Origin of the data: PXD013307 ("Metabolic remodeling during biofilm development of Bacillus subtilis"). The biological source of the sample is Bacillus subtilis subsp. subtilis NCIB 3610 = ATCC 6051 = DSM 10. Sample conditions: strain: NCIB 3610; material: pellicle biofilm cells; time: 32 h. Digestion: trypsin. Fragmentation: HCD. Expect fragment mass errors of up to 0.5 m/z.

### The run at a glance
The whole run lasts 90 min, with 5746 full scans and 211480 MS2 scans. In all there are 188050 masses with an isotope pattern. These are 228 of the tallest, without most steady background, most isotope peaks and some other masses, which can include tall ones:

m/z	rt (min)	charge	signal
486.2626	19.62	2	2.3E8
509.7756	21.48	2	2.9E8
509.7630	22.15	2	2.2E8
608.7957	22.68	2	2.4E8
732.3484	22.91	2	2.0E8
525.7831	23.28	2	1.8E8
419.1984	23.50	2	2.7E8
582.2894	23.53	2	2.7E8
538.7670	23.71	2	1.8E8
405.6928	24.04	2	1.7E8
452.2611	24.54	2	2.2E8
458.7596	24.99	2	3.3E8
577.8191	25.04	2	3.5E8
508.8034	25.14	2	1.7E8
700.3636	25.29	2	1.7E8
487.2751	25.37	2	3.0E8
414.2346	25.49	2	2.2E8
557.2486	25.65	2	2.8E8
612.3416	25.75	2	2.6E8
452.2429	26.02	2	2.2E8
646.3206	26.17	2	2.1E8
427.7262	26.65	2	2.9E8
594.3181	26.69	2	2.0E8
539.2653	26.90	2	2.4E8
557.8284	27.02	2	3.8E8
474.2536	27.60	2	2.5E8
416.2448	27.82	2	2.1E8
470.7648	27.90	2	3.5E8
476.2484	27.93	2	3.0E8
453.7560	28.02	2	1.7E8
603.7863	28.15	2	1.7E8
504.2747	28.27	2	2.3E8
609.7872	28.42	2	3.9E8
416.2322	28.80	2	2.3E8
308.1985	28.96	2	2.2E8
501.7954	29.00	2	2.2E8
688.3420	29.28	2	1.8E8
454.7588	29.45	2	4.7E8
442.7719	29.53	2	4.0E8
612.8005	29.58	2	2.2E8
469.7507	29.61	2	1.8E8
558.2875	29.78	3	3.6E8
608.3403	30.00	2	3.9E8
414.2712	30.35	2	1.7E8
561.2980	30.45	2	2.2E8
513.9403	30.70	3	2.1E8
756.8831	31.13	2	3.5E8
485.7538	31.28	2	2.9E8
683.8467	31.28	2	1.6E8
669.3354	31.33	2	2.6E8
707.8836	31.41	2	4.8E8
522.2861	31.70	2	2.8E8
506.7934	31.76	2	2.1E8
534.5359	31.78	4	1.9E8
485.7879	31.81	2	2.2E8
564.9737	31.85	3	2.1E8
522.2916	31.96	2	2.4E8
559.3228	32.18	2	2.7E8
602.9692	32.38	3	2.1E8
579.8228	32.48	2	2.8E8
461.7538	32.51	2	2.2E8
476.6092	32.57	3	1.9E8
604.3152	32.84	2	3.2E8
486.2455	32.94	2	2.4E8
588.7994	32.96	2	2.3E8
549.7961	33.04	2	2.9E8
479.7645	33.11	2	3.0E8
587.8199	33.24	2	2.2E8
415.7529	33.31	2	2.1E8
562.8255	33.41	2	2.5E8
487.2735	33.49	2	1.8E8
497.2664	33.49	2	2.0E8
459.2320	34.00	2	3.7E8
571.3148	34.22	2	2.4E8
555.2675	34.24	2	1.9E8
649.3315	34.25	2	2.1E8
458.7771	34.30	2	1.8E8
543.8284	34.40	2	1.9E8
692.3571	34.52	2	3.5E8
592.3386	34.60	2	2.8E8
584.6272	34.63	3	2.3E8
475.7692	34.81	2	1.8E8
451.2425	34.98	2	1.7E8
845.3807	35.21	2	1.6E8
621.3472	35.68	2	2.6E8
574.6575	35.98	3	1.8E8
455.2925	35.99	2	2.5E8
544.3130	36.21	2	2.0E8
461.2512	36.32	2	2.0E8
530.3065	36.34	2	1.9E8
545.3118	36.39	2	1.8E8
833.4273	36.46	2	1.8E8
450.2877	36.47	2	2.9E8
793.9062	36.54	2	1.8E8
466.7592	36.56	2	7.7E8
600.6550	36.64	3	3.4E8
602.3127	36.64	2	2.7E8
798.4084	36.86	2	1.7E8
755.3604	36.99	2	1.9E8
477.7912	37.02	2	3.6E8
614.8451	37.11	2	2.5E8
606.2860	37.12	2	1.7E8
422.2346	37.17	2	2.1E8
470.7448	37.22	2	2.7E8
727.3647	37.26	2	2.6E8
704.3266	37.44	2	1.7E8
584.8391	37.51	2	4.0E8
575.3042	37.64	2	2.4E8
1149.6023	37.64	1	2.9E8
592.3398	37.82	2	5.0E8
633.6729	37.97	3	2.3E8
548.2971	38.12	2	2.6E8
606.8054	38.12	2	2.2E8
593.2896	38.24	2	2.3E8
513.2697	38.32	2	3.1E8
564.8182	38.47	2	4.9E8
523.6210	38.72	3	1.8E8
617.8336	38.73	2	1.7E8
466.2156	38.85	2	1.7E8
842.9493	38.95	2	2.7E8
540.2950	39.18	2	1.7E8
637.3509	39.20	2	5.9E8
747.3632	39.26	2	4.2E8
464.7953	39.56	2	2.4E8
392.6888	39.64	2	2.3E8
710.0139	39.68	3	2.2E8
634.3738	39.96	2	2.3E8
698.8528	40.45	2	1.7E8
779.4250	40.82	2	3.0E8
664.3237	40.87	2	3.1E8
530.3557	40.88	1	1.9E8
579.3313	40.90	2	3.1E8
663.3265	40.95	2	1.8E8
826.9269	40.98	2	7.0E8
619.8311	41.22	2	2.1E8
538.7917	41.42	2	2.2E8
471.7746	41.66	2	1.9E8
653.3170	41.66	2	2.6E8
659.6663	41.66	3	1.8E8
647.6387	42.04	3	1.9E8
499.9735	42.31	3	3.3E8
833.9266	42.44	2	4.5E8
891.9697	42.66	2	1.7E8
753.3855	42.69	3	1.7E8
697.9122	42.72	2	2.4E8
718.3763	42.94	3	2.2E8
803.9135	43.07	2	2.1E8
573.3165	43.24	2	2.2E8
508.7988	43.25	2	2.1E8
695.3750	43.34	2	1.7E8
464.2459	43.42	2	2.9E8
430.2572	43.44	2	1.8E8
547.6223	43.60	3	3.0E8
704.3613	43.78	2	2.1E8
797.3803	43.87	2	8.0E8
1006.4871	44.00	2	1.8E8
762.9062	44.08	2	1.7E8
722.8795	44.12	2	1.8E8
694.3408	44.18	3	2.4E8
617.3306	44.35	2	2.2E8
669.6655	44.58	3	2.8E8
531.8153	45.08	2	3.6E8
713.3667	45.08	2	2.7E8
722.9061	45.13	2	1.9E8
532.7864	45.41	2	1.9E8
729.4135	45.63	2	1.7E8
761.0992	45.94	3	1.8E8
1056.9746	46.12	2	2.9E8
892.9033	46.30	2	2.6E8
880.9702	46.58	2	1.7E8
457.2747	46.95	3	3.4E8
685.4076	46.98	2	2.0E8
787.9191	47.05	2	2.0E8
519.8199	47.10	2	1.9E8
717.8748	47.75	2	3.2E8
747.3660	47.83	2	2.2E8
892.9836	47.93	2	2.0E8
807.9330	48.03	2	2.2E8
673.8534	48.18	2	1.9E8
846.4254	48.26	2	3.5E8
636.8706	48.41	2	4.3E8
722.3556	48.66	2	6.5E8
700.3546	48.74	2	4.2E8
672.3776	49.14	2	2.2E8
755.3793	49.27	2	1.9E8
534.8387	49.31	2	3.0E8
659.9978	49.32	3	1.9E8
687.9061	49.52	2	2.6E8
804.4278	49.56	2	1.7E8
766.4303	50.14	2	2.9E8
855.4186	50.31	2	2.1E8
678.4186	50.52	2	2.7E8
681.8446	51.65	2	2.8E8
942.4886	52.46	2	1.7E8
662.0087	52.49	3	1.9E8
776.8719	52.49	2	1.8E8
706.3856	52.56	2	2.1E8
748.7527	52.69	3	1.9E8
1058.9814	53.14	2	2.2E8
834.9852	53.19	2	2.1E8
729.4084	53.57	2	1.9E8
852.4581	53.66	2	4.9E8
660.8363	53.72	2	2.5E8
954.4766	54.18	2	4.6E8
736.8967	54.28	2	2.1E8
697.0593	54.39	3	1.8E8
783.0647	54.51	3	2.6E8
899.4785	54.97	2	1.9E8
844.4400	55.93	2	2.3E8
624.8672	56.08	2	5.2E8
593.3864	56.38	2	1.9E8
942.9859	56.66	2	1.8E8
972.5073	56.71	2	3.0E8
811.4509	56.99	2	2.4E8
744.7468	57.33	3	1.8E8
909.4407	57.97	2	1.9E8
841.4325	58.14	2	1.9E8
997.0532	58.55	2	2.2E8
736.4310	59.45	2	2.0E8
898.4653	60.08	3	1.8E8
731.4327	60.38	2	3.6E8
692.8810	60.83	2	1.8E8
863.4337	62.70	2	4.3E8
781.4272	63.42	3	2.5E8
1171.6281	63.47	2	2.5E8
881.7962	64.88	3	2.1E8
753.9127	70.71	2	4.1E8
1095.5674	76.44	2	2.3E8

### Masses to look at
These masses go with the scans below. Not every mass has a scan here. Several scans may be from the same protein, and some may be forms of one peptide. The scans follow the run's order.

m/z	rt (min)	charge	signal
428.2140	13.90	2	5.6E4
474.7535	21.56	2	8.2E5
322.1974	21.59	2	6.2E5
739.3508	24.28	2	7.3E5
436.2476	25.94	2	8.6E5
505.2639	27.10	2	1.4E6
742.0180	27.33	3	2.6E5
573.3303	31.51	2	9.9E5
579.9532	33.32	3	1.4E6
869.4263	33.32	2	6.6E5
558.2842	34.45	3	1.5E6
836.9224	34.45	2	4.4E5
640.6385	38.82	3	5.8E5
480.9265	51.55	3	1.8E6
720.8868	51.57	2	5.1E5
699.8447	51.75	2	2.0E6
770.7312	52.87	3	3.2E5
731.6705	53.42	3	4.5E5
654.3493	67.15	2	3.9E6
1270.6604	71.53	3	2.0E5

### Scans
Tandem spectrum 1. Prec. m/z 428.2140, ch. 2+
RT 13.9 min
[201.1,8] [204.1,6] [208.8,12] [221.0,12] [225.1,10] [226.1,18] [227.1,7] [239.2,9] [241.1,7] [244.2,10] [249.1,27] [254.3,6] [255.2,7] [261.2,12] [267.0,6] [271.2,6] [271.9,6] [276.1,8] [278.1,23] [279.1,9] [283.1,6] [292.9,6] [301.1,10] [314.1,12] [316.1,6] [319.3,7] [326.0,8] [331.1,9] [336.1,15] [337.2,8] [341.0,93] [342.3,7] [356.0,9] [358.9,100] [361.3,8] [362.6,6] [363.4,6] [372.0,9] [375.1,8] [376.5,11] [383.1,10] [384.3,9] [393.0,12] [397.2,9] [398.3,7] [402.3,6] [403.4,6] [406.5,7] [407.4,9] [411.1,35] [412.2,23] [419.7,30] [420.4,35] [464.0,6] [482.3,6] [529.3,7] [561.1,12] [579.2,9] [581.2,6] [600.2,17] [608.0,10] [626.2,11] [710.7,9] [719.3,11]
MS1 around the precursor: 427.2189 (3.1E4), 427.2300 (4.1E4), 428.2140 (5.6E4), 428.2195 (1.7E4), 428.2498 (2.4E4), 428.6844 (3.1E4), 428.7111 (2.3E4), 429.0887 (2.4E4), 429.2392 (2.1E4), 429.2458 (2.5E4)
Matched peaks: none
Proposed sequence: unknown

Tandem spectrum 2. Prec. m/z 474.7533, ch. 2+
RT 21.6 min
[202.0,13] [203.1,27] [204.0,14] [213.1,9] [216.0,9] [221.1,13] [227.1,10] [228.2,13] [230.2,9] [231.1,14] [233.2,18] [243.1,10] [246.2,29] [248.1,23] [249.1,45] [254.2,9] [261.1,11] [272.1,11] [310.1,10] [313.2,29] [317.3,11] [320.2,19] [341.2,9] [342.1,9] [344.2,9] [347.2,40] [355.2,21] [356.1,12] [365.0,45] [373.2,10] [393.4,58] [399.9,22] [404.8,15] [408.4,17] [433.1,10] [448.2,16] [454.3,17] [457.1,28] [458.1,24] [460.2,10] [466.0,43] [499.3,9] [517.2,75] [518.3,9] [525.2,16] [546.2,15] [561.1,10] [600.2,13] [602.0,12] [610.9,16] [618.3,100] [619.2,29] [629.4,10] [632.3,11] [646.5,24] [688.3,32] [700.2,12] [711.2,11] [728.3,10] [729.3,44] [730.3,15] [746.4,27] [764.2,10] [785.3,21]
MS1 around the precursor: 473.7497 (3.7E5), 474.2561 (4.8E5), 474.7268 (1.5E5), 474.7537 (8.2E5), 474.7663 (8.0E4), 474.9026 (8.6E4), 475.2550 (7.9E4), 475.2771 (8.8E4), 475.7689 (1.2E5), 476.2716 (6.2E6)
Matched peaks:
246.2: y2 +VK
347.2: y3 +T
460.2: y4 +L
517.2: y5 +G
618.3: y6 +T
746.4: y7 +Q
203.1: b2 +DS
499.3: y5-H2O
729.3: y7-NH3
785.3: b8-NH3
466.0: prec-H2O 2+
518.3: y5 isotope
619.2: y6 isotope
730.3: y7-NH3 isotope
Proposed sequence: DSQTGLTVK
Certainty: very strong
Close rivals: none in contention
Protein: Stage IV sporulation protein FA (spoIVFA, P26936)

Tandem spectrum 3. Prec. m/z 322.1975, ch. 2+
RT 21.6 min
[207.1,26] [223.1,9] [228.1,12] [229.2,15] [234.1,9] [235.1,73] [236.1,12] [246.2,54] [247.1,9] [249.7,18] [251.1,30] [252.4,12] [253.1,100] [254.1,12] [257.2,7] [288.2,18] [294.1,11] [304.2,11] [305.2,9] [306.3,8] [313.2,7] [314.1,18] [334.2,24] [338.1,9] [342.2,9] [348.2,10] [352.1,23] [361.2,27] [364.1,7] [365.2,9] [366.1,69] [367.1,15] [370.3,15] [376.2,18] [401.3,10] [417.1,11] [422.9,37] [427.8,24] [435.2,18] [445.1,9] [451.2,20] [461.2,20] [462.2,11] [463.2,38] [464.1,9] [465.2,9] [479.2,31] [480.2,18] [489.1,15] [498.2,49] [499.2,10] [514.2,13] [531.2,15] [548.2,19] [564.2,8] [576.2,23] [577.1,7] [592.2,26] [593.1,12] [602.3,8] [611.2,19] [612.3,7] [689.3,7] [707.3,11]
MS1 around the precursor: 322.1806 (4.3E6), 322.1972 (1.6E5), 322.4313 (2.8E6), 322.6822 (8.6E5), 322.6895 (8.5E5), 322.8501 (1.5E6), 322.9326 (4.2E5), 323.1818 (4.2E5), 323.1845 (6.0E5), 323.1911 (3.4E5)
Matched peaks: none
Proposed sequence: no confident match

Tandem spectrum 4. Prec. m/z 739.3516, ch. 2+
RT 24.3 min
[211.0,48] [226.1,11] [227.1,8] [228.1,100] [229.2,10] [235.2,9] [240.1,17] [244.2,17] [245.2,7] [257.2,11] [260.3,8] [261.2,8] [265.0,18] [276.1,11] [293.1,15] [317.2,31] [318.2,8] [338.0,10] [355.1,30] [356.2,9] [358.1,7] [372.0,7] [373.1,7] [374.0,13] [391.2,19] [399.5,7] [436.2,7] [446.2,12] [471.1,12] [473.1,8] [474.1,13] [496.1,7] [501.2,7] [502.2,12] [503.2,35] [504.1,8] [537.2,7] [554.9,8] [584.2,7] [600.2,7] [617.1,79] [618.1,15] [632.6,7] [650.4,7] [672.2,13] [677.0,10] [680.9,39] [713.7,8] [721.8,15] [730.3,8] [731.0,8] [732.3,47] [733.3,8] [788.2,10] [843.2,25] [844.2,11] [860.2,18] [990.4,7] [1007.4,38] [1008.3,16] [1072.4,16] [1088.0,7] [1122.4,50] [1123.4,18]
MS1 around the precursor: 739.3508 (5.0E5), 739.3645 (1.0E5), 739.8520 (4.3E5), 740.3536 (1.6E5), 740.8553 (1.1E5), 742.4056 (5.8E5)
Matched peaks:
317.2: y3 +GIK
446.2: y4 +E
503.2: y5 +G
617.1: y6 +N
732.3: y7 +D
860.2: y8 +Q
1007.4: y9 +F
1122.4: y10 +D
228.1: b2 +VQ
471.1: b4 +QD
990.4: y9-NH3
680.9: y12-H2O 2+
211.0: b2-NH3
338.0: b3-H2O
843.2: b7-H2O
730.3: prec-H2O 2+
504.1: y5 isotope
618.1: y6 isotope
733.3: y7 isotope
1008.3: y9 isotope
1123.4: y10 isotope
Proposed sequence: VQQDFQDNGEGIK
Certainty: very strong
Close rivals: none in contention
Protein: Stage IV sporulation protein FA (spoIVFA, P26936)

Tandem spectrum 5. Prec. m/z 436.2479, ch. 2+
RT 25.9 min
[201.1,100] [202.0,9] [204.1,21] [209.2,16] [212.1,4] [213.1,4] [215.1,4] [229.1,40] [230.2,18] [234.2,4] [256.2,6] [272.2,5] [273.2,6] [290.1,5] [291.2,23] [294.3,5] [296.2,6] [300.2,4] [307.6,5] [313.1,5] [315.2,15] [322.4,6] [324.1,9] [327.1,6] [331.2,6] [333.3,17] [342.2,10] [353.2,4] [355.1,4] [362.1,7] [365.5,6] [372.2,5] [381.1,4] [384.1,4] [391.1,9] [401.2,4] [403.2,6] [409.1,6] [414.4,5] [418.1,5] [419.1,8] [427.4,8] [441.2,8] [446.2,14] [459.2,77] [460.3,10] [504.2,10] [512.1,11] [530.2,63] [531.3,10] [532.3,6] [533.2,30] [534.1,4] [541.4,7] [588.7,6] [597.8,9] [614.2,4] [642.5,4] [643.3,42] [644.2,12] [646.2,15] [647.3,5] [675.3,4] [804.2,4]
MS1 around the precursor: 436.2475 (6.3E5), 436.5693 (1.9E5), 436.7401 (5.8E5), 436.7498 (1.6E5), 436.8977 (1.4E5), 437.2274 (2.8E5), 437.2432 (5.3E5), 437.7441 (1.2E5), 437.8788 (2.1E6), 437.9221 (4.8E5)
Matched peaks:
204.1: y2 +GK
291.2: y3 +S
362.1: y4 +A
459.2: y5 +P
530.2: y6 +A
643.3: y7 +I
229.1: b2 +DL
342.2: b3 +I
273.2: y3-H2O
441.2: y5-H2O
324.1: b3-H2O
201.1: a2
427.4: prec-H2O 2+
460.3: y5 isotope
531.3: y6 isotope
644.2: y7 isotope
Proposed sequence: DLIAPASGK
Certainty: very strong
Close rivals: none in contention
Protein: Stage IV sporulation protein FA (spoIVFA, P26936)

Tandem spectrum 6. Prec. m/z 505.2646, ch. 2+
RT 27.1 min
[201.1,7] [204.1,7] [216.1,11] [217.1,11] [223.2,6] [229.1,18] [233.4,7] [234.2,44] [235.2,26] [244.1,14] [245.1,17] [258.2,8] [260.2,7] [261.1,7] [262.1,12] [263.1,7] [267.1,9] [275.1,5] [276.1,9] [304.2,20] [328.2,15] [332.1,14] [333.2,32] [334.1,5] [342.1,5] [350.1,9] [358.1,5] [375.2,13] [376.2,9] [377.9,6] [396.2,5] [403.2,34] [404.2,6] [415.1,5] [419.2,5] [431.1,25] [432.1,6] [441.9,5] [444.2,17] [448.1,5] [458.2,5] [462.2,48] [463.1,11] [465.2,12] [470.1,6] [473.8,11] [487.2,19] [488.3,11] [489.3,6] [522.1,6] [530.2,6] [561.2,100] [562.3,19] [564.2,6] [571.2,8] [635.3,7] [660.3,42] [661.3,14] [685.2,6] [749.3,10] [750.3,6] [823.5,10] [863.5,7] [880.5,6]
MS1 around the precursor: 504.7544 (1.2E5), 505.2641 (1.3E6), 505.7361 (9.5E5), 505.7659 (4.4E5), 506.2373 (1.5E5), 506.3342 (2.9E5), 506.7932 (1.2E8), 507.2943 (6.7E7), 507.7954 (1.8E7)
Matched peaks:
234.2: y2 +SK
333.2: y3 +V
462.2: y4 +E
561.2: y5 +V
660.3: y6 +V
823.5: y7 +Y
880.5: y8 +G
350.1: b3 +EGY
216.1: y2-H2O
217.1: y2-NH3
444.2: y4-H2O
403.2: y7-H2O 2+
332.1: b3-H2O
431.1: b4-H2O
530.2: b5-H2O
432.1: b4-H2O isotope
463.1: y4 isotope
562.3: y5 isotope
661.3: y6 isotope
Proposed sequence: EGYVVEVSK
Certainty: very strong
Close rivals: none in contention
Protein: Stage IV sporulation protein FA (spoIVFA, P26936)

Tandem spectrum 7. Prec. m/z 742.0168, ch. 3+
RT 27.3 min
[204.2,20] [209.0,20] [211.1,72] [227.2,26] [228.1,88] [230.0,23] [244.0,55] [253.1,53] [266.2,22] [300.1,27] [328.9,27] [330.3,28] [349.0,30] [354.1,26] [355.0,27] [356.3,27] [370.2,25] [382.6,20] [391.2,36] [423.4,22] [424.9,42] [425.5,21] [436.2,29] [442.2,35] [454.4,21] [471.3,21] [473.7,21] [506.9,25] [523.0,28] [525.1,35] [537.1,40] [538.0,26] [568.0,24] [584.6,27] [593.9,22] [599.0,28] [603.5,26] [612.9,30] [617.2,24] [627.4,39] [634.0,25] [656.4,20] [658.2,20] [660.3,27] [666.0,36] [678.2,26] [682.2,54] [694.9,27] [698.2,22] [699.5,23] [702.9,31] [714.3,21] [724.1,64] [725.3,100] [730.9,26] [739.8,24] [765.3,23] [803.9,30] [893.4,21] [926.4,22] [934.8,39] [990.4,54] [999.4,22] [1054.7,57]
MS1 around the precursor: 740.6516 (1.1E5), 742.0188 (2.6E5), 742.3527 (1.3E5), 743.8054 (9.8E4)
Matched peaks:
349.0: y3 +SDK
436.2: y4 +S
537.1: y5 +T
765.3: y7 +VE
893.4: y8 +K
682.2: y13 2+
739.8: y14 2+ +D
803.9: y15 2+ +Q
934.8: y17 2+ +DF
999.4: y18 2+ +Q
228.1: b2 +VQ
471.3: b4 +QD
666.0: y6 or b12 2+
Proposed sequence: VQQDFQDNGEGIKVETSSDK
Certainty: very strong
Close rivals: none in contention
Protein: Stage IV sporulation protein FA (spoIVFA, P26936)

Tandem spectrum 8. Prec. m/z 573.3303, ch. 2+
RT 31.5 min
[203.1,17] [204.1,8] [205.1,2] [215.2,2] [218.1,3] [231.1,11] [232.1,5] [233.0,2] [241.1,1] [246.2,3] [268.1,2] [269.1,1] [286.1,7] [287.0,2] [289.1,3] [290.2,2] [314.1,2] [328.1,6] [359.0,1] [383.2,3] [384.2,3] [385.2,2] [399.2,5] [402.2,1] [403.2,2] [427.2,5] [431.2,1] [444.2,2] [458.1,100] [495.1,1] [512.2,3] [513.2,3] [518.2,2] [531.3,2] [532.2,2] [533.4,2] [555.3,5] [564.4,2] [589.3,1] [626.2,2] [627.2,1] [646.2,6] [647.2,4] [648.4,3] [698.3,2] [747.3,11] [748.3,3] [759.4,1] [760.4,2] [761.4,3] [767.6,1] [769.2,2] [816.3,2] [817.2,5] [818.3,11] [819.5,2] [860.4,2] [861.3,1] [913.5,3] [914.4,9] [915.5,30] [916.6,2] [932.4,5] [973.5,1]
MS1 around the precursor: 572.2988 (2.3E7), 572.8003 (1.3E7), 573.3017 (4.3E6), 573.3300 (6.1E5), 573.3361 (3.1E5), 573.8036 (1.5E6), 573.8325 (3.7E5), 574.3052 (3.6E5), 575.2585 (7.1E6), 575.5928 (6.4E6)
Matched peaks:
204.1: y2 +GK
646.2: y8
747.3: y9 +T
860.4: y10 +I
286.1: b3 +TAL
399.2: b4 +I
268.1: b3-H2O
914.4: a11
748.3: y9 isotope
861.3: y10 isotope
Proposed sequence: TALITGASGGIGK
Certainty: strong
Close rivals: none in contention
Protein: Uncharacterized oxidoreductase YmfI (ymfI, O31767)

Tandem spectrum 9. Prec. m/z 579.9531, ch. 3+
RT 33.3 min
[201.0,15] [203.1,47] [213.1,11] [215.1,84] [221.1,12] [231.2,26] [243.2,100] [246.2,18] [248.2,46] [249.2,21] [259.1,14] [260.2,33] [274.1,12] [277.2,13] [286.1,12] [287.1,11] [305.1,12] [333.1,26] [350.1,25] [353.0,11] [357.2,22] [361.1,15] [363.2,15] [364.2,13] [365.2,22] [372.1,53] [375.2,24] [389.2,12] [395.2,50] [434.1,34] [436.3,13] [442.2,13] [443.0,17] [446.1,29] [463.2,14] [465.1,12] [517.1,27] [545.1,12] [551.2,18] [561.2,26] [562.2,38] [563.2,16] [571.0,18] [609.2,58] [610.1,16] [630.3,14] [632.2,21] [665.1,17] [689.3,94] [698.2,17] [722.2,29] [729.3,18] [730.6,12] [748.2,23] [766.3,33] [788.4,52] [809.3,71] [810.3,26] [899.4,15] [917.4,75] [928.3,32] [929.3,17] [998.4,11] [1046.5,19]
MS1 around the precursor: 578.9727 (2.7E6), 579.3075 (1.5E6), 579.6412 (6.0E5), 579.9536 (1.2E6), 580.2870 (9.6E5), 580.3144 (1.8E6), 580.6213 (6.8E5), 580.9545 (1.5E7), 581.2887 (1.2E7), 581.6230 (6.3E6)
Matched peaks:
260.2: y2 +LK
389.2: y3 +E
446.1: y4 +G
609.2: y5 +Y
305.1: y5 2+
722.2: y6 +I
809.3: y7 +S
365.2: b3 +VQH
551.2: b5 +AD
665.1: b6 +N
333.1: b6 2+
766.3: b7 +T
465.1: b8 2+ +Y
372.1: y3-NH3
748.2: b7-H2O
610.1: y5 isotope
810.3: y7 isotope
Proposed sequence: VQHADNTYSIYGELK
Certainty: very strong
Close rivals: none in contention
Protein: Stage IV sporulation protein FA (spoIVFA, P26936)

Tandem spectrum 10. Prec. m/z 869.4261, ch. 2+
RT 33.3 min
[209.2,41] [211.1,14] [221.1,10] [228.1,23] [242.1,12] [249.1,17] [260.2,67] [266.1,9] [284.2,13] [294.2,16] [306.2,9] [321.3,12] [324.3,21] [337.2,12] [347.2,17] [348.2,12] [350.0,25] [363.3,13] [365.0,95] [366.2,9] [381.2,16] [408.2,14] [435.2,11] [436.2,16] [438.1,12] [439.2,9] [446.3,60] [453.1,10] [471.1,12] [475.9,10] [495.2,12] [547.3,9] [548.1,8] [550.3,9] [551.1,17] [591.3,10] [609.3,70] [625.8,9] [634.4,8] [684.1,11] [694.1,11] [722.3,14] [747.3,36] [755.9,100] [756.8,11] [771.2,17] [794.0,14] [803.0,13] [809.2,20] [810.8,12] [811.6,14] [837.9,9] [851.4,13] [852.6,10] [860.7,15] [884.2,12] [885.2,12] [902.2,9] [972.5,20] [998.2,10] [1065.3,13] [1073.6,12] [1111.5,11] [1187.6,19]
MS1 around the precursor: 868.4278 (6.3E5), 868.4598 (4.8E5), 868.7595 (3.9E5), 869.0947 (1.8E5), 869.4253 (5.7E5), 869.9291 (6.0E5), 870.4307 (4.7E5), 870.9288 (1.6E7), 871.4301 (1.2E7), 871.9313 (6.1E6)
Same neutral mass as scan 9, at another charge and at about the same time. Shared peaks include scan 9's b3, b5, y2, y4, y5 and y6.
Matched peaks:
260.2: y2 +LK
446.3: y4 +GE
609.3: y5 +Y
722.3: y6 +I
972.5: y8 +YS
1073.6: y9 +T
1187.6: y10 +N
755.9: y13 2+ +HAD
228.1: b2 +VQ
365.0: b3 +H
436.2: b4 +A
551.1: b5 +D
591.3: y5-H2O
211.1: b2-NH3
347.2: b3-H2O
1111.5: b10-H2O
337.2: a3
408.2: a4
366.2: b3 isotope
Proposed sequence: VQHADNTYSIYGELK
Certainty: very strong
Close rivals: none in contention
Protein: Stage IV sporulation protein FA (spoIVFA, P26936)

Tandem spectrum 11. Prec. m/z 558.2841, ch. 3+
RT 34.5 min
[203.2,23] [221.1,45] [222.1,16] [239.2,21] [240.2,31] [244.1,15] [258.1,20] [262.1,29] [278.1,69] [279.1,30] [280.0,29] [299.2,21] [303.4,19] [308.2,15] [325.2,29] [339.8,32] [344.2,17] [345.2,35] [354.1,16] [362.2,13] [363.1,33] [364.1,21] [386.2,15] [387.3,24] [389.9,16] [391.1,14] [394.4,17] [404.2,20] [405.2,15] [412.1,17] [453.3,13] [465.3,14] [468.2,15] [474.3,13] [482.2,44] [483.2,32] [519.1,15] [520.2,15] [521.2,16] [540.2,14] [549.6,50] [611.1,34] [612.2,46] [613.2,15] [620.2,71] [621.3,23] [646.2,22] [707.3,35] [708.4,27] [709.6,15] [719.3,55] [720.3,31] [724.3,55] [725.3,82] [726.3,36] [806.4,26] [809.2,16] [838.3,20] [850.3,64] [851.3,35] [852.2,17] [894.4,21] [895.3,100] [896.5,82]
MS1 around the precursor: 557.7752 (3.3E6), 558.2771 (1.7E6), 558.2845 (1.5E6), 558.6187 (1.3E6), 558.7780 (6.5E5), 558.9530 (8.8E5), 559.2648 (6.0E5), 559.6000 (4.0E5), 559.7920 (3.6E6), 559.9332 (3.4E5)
Matched peaks:
404.2: y3 +QEK
519.1: y4 +D
620.2: y5 +T
719.3: y6 +V
850.3: y7 +M
612.2: y10 2+ +SWV
354.1: b3 +QKP
724.3: b6 +PSW
412.1: b7 2+ +V
258.1: y2-H2O
386.2: y3-H2O
239.2: b2-H2O
521.2: b5-NH3
621.3: y5 isotope
720.3: y6 isotope
851.3: y7 isotope
Proposed sequence: QKPPSWVMVTDQEK
Certainty: very strong
Close rivals: none in contention
Protein: Stage IV sporulation protein FA (spoIVFA, P26936)

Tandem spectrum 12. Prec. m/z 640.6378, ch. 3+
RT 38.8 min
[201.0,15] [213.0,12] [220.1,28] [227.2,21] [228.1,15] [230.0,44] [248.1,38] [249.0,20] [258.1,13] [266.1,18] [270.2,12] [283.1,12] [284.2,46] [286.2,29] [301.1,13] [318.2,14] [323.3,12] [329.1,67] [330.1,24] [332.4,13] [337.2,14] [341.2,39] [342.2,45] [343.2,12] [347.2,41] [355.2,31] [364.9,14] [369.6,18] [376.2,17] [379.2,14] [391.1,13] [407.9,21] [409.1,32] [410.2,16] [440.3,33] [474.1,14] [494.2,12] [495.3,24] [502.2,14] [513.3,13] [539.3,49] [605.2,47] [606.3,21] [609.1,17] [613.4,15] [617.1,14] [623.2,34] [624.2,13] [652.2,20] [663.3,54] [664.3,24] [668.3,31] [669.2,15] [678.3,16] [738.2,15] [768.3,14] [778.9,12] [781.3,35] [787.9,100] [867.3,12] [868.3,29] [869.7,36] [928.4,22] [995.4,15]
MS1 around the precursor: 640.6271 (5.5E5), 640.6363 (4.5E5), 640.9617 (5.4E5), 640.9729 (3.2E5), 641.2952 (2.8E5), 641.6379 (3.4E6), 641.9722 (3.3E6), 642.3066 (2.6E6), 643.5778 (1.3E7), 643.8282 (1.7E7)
Matched peaks:
318.2: y3 +NGK
663.3: y6 +PTF
409.1: b4
605.2: b6 +PV
768.3: b7 +Y
301.1: y3-NH3
391.1: b4-H2O
440.3: b8-H2O 2+
606.3: b6 isotope
664.3: y6 isotope
Proposed sequence: HGTLPVYEDNMPTFNGK
Certainty: very weak
Close rivals: none in contention
Protein: Stage IV sporulation protein FA (spoIVFA, P26936), if the peptide is right

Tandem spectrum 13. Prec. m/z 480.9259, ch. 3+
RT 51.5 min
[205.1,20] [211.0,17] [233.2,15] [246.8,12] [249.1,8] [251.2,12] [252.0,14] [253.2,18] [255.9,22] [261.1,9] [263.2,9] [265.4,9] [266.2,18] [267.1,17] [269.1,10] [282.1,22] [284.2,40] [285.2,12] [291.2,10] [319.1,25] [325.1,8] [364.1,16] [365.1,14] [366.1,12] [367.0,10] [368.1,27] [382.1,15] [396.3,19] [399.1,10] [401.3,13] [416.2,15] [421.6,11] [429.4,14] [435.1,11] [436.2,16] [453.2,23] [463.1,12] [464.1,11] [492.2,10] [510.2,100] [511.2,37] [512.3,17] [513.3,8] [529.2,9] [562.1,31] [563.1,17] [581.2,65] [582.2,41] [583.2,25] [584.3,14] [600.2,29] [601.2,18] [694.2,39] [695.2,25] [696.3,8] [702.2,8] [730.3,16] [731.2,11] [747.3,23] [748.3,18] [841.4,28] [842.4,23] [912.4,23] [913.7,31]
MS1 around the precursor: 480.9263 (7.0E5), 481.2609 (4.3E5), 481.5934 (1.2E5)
Matched peaks:
284.2: y2 +HK
510.2: y4 +PE
581.2: y5 +A
694.2: y6 +L
841.4: y7 +F
912.4: y8 +A
562.1: y10 2+ +PL
205.1: b2 +FG
319.1: b3 +N
416.2: b4 +P
529.2: b5 +L
600.2: b6 +A
747.3: b7 +F
399.1: b4-NH3
291.2: a3 or y5 2+
511.2: y4 isotope
Proposed sequence: FGNPLAFLAPEHK
Certainty: very strong
Close rivals: none in contention
Protein: Stage IV sporulation protein FA (spoIVFA, P26936)

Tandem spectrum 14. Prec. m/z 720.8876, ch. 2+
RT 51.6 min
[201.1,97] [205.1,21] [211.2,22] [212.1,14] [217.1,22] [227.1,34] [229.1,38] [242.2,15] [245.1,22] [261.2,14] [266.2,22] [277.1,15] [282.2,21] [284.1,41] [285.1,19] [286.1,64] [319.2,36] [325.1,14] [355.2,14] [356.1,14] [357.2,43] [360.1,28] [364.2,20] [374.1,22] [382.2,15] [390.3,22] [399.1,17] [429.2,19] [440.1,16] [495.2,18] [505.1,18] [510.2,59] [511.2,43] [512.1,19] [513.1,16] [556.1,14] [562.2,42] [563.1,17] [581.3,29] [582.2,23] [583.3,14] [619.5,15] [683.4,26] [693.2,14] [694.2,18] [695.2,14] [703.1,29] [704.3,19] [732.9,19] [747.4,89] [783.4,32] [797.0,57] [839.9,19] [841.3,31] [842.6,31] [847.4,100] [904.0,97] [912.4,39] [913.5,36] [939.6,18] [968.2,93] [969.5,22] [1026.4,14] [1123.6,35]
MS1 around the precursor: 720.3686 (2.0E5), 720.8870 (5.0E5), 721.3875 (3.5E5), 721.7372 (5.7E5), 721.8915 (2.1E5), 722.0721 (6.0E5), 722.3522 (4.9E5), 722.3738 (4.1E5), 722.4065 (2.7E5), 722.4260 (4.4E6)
The same neutral mass as scan 13, at another charge and at about the same time. The peaks in common include scan 13's b7, y2, y4, y5, y6, y7, y8 and y10 2+.
Matched peaks:
284.1: y2 +HK
510.2: y4 +PE
581.3: y5 +A
694.2: y6 +L
841.3: y7 +F
912.4: y8 +A
562.2: y10 2+ +PL
205.1: b2 +FG
319.2: b3 +N
747.4: b7
266.2: y2-H2O
399.1: b4-NH3
Proposed sequence: FGNPLAFLAPEHK
Certainty: very strong
Close rivals: none in contention
Protein: Stage IV sporulation protein FA (spoIVFA, P26936)

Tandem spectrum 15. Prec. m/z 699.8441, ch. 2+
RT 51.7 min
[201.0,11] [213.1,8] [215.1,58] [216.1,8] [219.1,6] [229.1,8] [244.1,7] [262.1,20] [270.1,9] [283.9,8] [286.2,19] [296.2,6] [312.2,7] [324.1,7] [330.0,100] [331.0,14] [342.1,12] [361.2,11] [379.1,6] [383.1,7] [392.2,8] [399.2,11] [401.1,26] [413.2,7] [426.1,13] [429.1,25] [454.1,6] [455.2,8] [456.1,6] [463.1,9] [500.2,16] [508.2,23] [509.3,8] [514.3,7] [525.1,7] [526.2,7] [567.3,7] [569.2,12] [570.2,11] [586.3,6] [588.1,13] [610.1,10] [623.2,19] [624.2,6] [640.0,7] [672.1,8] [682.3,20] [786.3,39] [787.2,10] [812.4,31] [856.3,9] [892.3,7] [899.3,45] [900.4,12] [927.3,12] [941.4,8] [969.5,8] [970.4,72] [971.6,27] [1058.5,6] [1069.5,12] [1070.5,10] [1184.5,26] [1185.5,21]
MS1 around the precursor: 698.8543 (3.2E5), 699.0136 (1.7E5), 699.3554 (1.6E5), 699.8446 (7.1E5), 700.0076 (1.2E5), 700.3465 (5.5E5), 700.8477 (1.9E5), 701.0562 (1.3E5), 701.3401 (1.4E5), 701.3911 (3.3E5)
Matched peaks:
262.1: y2 +DK
361.2: y3 +V
508.2: y4 +F
623.2: y5 +D
786.3: y6 +Y
899.3: y7 +L
970.4: y8 +A
1069.5: y9 +V
1184.5: y10 +D
215.1: b2 +DV
330.0: b3 +D
429.1: b4 +V
500.2: b5 +A
244.1: y2-H2O
401.1: a4
509.3: y4 isotope
624.2: y5 isotope
787.2: y6 isotope
900.4: y7 isotope
1070.5: y9 isotope
1185.5: y10 isotope
Proposed sequence: DVDVALYDFVDK
Certainty: very strong
Close rivals: none in contention
Protein: Stage IV sporulation protein FA (spoIVFA, P26936)

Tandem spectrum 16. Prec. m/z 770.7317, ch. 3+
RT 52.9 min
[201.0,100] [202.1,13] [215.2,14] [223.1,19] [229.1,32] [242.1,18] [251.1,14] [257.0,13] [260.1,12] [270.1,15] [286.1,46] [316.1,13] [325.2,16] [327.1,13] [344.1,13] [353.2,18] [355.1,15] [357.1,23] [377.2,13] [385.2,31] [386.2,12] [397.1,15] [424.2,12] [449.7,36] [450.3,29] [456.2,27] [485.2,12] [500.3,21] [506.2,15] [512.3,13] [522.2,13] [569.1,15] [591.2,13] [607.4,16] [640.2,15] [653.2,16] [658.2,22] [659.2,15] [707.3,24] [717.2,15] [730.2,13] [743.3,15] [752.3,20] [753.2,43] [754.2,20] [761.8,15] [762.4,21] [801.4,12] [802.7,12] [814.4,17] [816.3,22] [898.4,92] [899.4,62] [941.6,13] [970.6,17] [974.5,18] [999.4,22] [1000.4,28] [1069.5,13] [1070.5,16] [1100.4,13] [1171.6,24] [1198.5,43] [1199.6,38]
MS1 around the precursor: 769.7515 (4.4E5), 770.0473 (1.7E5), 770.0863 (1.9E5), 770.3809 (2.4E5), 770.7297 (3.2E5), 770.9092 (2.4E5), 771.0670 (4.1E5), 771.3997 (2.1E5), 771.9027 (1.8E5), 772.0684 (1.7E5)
Matched peaks:
522.2: y4
730.2: y6 +AH
801.4: y7 +A
898.4: y8 +P
449.7: y8 2+
999.4: y9 +T
500.3: y9 2+
802.7: y14 2+
229.1: b2 +DI
286.1: b3 +G
385.2: b4 +V
569.1: b6 +IA
397.1: b8 2+ +HS
1069.5: b10 +FE
1198.5: b11 +E
707.3: b13 2+ +IT
640.2: b18 3+
201.0: a2
899.4: y8 isotope
1199.6: b11 isotope
Proposed sequence: DIGVIAHSFEEITPAAHEFVK
Certainty: very strong
Close rivals: none in contention
Protein: Uncharacterized HTH-type transcriptional regulator YoaU (yoaU, O34701)

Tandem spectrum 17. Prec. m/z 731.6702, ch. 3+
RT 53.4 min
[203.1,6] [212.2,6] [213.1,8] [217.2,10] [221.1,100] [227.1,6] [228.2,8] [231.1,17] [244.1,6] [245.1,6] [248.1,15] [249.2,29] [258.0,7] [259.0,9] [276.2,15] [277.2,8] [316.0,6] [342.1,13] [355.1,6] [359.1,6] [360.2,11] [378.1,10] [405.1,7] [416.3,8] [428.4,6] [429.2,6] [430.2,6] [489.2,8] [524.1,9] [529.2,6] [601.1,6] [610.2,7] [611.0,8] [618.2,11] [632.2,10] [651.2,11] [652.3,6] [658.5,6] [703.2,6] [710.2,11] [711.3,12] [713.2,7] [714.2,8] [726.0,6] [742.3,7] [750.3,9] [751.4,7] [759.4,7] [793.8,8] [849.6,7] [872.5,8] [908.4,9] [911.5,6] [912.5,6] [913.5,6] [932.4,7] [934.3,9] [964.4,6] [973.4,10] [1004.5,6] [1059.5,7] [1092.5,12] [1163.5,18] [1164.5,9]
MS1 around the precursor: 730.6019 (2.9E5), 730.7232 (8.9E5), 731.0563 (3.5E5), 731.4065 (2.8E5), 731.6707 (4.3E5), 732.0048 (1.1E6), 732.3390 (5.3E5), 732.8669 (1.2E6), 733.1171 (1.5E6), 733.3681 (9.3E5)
Matched peaks:
248.1: y2 +TK
524.1: y4 +FE
710.2: y5 +W
934.3: y7 +SH
1092.5: y9 +SA
1163.5: y10 +A
908.4: y15 2+
249.2: b2 +TF
378.1: b3 +E
742.3: b13 2+
359.1: y3-H2O
221.1: a2
231.1: y2-NH3 or b2-H2O
360.2: y3-NH3 or b3-H2O
711.3: y12-NH3 2+ or y12-H2O 2+
973.4: b16 2+ or y16 2+
1164.5: y10 isotope
Proposed sequence: TFETEFQFASASHWFETK
Certainty: very strong
Close rivals: none in contention
Protein: Stage IV sporulation protein FA (spoIVFA, P26936)

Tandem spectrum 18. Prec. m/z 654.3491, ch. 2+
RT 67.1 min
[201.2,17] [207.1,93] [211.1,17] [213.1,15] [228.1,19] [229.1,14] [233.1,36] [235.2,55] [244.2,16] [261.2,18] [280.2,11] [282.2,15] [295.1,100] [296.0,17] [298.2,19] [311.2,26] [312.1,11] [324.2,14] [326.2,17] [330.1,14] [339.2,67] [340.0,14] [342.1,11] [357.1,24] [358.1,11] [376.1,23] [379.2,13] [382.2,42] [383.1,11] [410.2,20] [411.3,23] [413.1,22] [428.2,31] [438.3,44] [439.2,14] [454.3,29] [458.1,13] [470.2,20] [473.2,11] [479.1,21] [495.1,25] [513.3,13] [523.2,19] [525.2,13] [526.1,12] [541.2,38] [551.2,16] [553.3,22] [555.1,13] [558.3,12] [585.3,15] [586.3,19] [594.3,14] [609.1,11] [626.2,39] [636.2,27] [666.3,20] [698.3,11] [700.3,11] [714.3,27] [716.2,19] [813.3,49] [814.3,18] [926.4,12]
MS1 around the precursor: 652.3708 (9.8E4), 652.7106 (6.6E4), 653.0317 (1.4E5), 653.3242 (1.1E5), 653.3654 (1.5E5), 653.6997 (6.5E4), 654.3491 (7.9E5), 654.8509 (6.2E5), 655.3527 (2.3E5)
Matched peaks:
295.1: y2 +FE
382.2: y3 +S
495.1: y4 +I
594.3: y5 +V
261.2: b2 +FI
376.1: b3 +D
473.2: b4 +P
586.3: b5 +I
714.3: b6 +Q
813.3: b7 +V
926.4: b8 +I
233.1: a2
383.1: y3 isotope
814.3: b7 isotope
Proposed sequence: FIDPIQVISFE
Certainty: very strong
Close rivals: none in contention
Protein: Stage IV sporulation protein FA (spoIVFA, P26936)

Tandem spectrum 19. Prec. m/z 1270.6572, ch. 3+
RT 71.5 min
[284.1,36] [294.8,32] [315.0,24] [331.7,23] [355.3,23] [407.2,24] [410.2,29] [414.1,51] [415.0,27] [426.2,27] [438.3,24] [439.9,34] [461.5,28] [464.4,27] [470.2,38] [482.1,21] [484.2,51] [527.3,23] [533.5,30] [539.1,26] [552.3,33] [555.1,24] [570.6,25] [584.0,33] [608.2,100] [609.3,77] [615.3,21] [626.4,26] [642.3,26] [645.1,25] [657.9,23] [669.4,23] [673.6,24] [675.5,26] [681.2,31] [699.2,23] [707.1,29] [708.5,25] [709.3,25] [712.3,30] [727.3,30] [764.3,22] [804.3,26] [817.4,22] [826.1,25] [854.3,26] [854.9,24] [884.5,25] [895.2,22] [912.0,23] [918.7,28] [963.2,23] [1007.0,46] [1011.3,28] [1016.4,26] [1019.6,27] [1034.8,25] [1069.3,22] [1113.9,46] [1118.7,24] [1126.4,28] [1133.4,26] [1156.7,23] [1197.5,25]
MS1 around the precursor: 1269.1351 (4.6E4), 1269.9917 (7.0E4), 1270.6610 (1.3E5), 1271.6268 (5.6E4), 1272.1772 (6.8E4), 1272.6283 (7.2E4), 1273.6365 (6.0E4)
Matched peaks: none
Proposed sequence: no reliable match

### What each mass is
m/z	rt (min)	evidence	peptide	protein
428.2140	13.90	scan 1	not assigned	-
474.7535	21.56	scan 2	DSQTGLTVK	spoIVFA
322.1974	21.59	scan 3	not assigned	-
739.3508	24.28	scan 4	VQQDFQDNGEGIK	spoIVFA
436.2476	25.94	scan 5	DLIAPASGK	spoIVFA
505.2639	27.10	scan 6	EGYVVEVSK	spoIVFA
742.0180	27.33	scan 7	VQQDFQDNGEGIKVETSSDK	spoIVFA
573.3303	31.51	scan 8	TALITGASGGIGK	ymfI
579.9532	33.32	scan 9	VQHADNTYSIYGELK	spoIVFA
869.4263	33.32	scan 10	VQHADNTYSIYGELK	spoIVFA
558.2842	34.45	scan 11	QKPPSWVMVTDQEK	spoIVFA
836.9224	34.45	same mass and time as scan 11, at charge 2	QKPPSWVMVTDQEK	spoIVFA
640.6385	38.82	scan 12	HGTLPVYEDNMPTFNGK (only a guess)	spoIVFA, if the peptide is right
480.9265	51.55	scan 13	FGNPLAFLAPEHK	spoIVFA
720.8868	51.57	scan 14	FGNPLAFLAPEHK	spoIVFA
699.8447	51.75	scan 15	DVDVALYDFVDK	spoIVFA
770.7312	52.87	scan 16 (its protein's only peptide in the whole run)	DIGVIAHSFEEITPAAHEFVK	yoaU (rests on one peptide)
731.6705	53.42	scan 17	TFETEFQFASASHWFETK	spoIVFA
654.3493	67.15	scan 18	FIDPIQVISFE	spoIVFA
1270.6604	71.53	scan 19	not assigned	-

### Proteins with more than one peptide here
- Scans 2, 4, 5, 6, 7, 9, 10, 11, 13, 14, 15, 17 and 18: 11 peptides of Stage IV sporulation protein FA (spoIVFA, P26936). These scans cover residues 34-47, 108-138, 149-177, 183-227 and 254-264 of its 264 residues. Scan 12 may belong here too.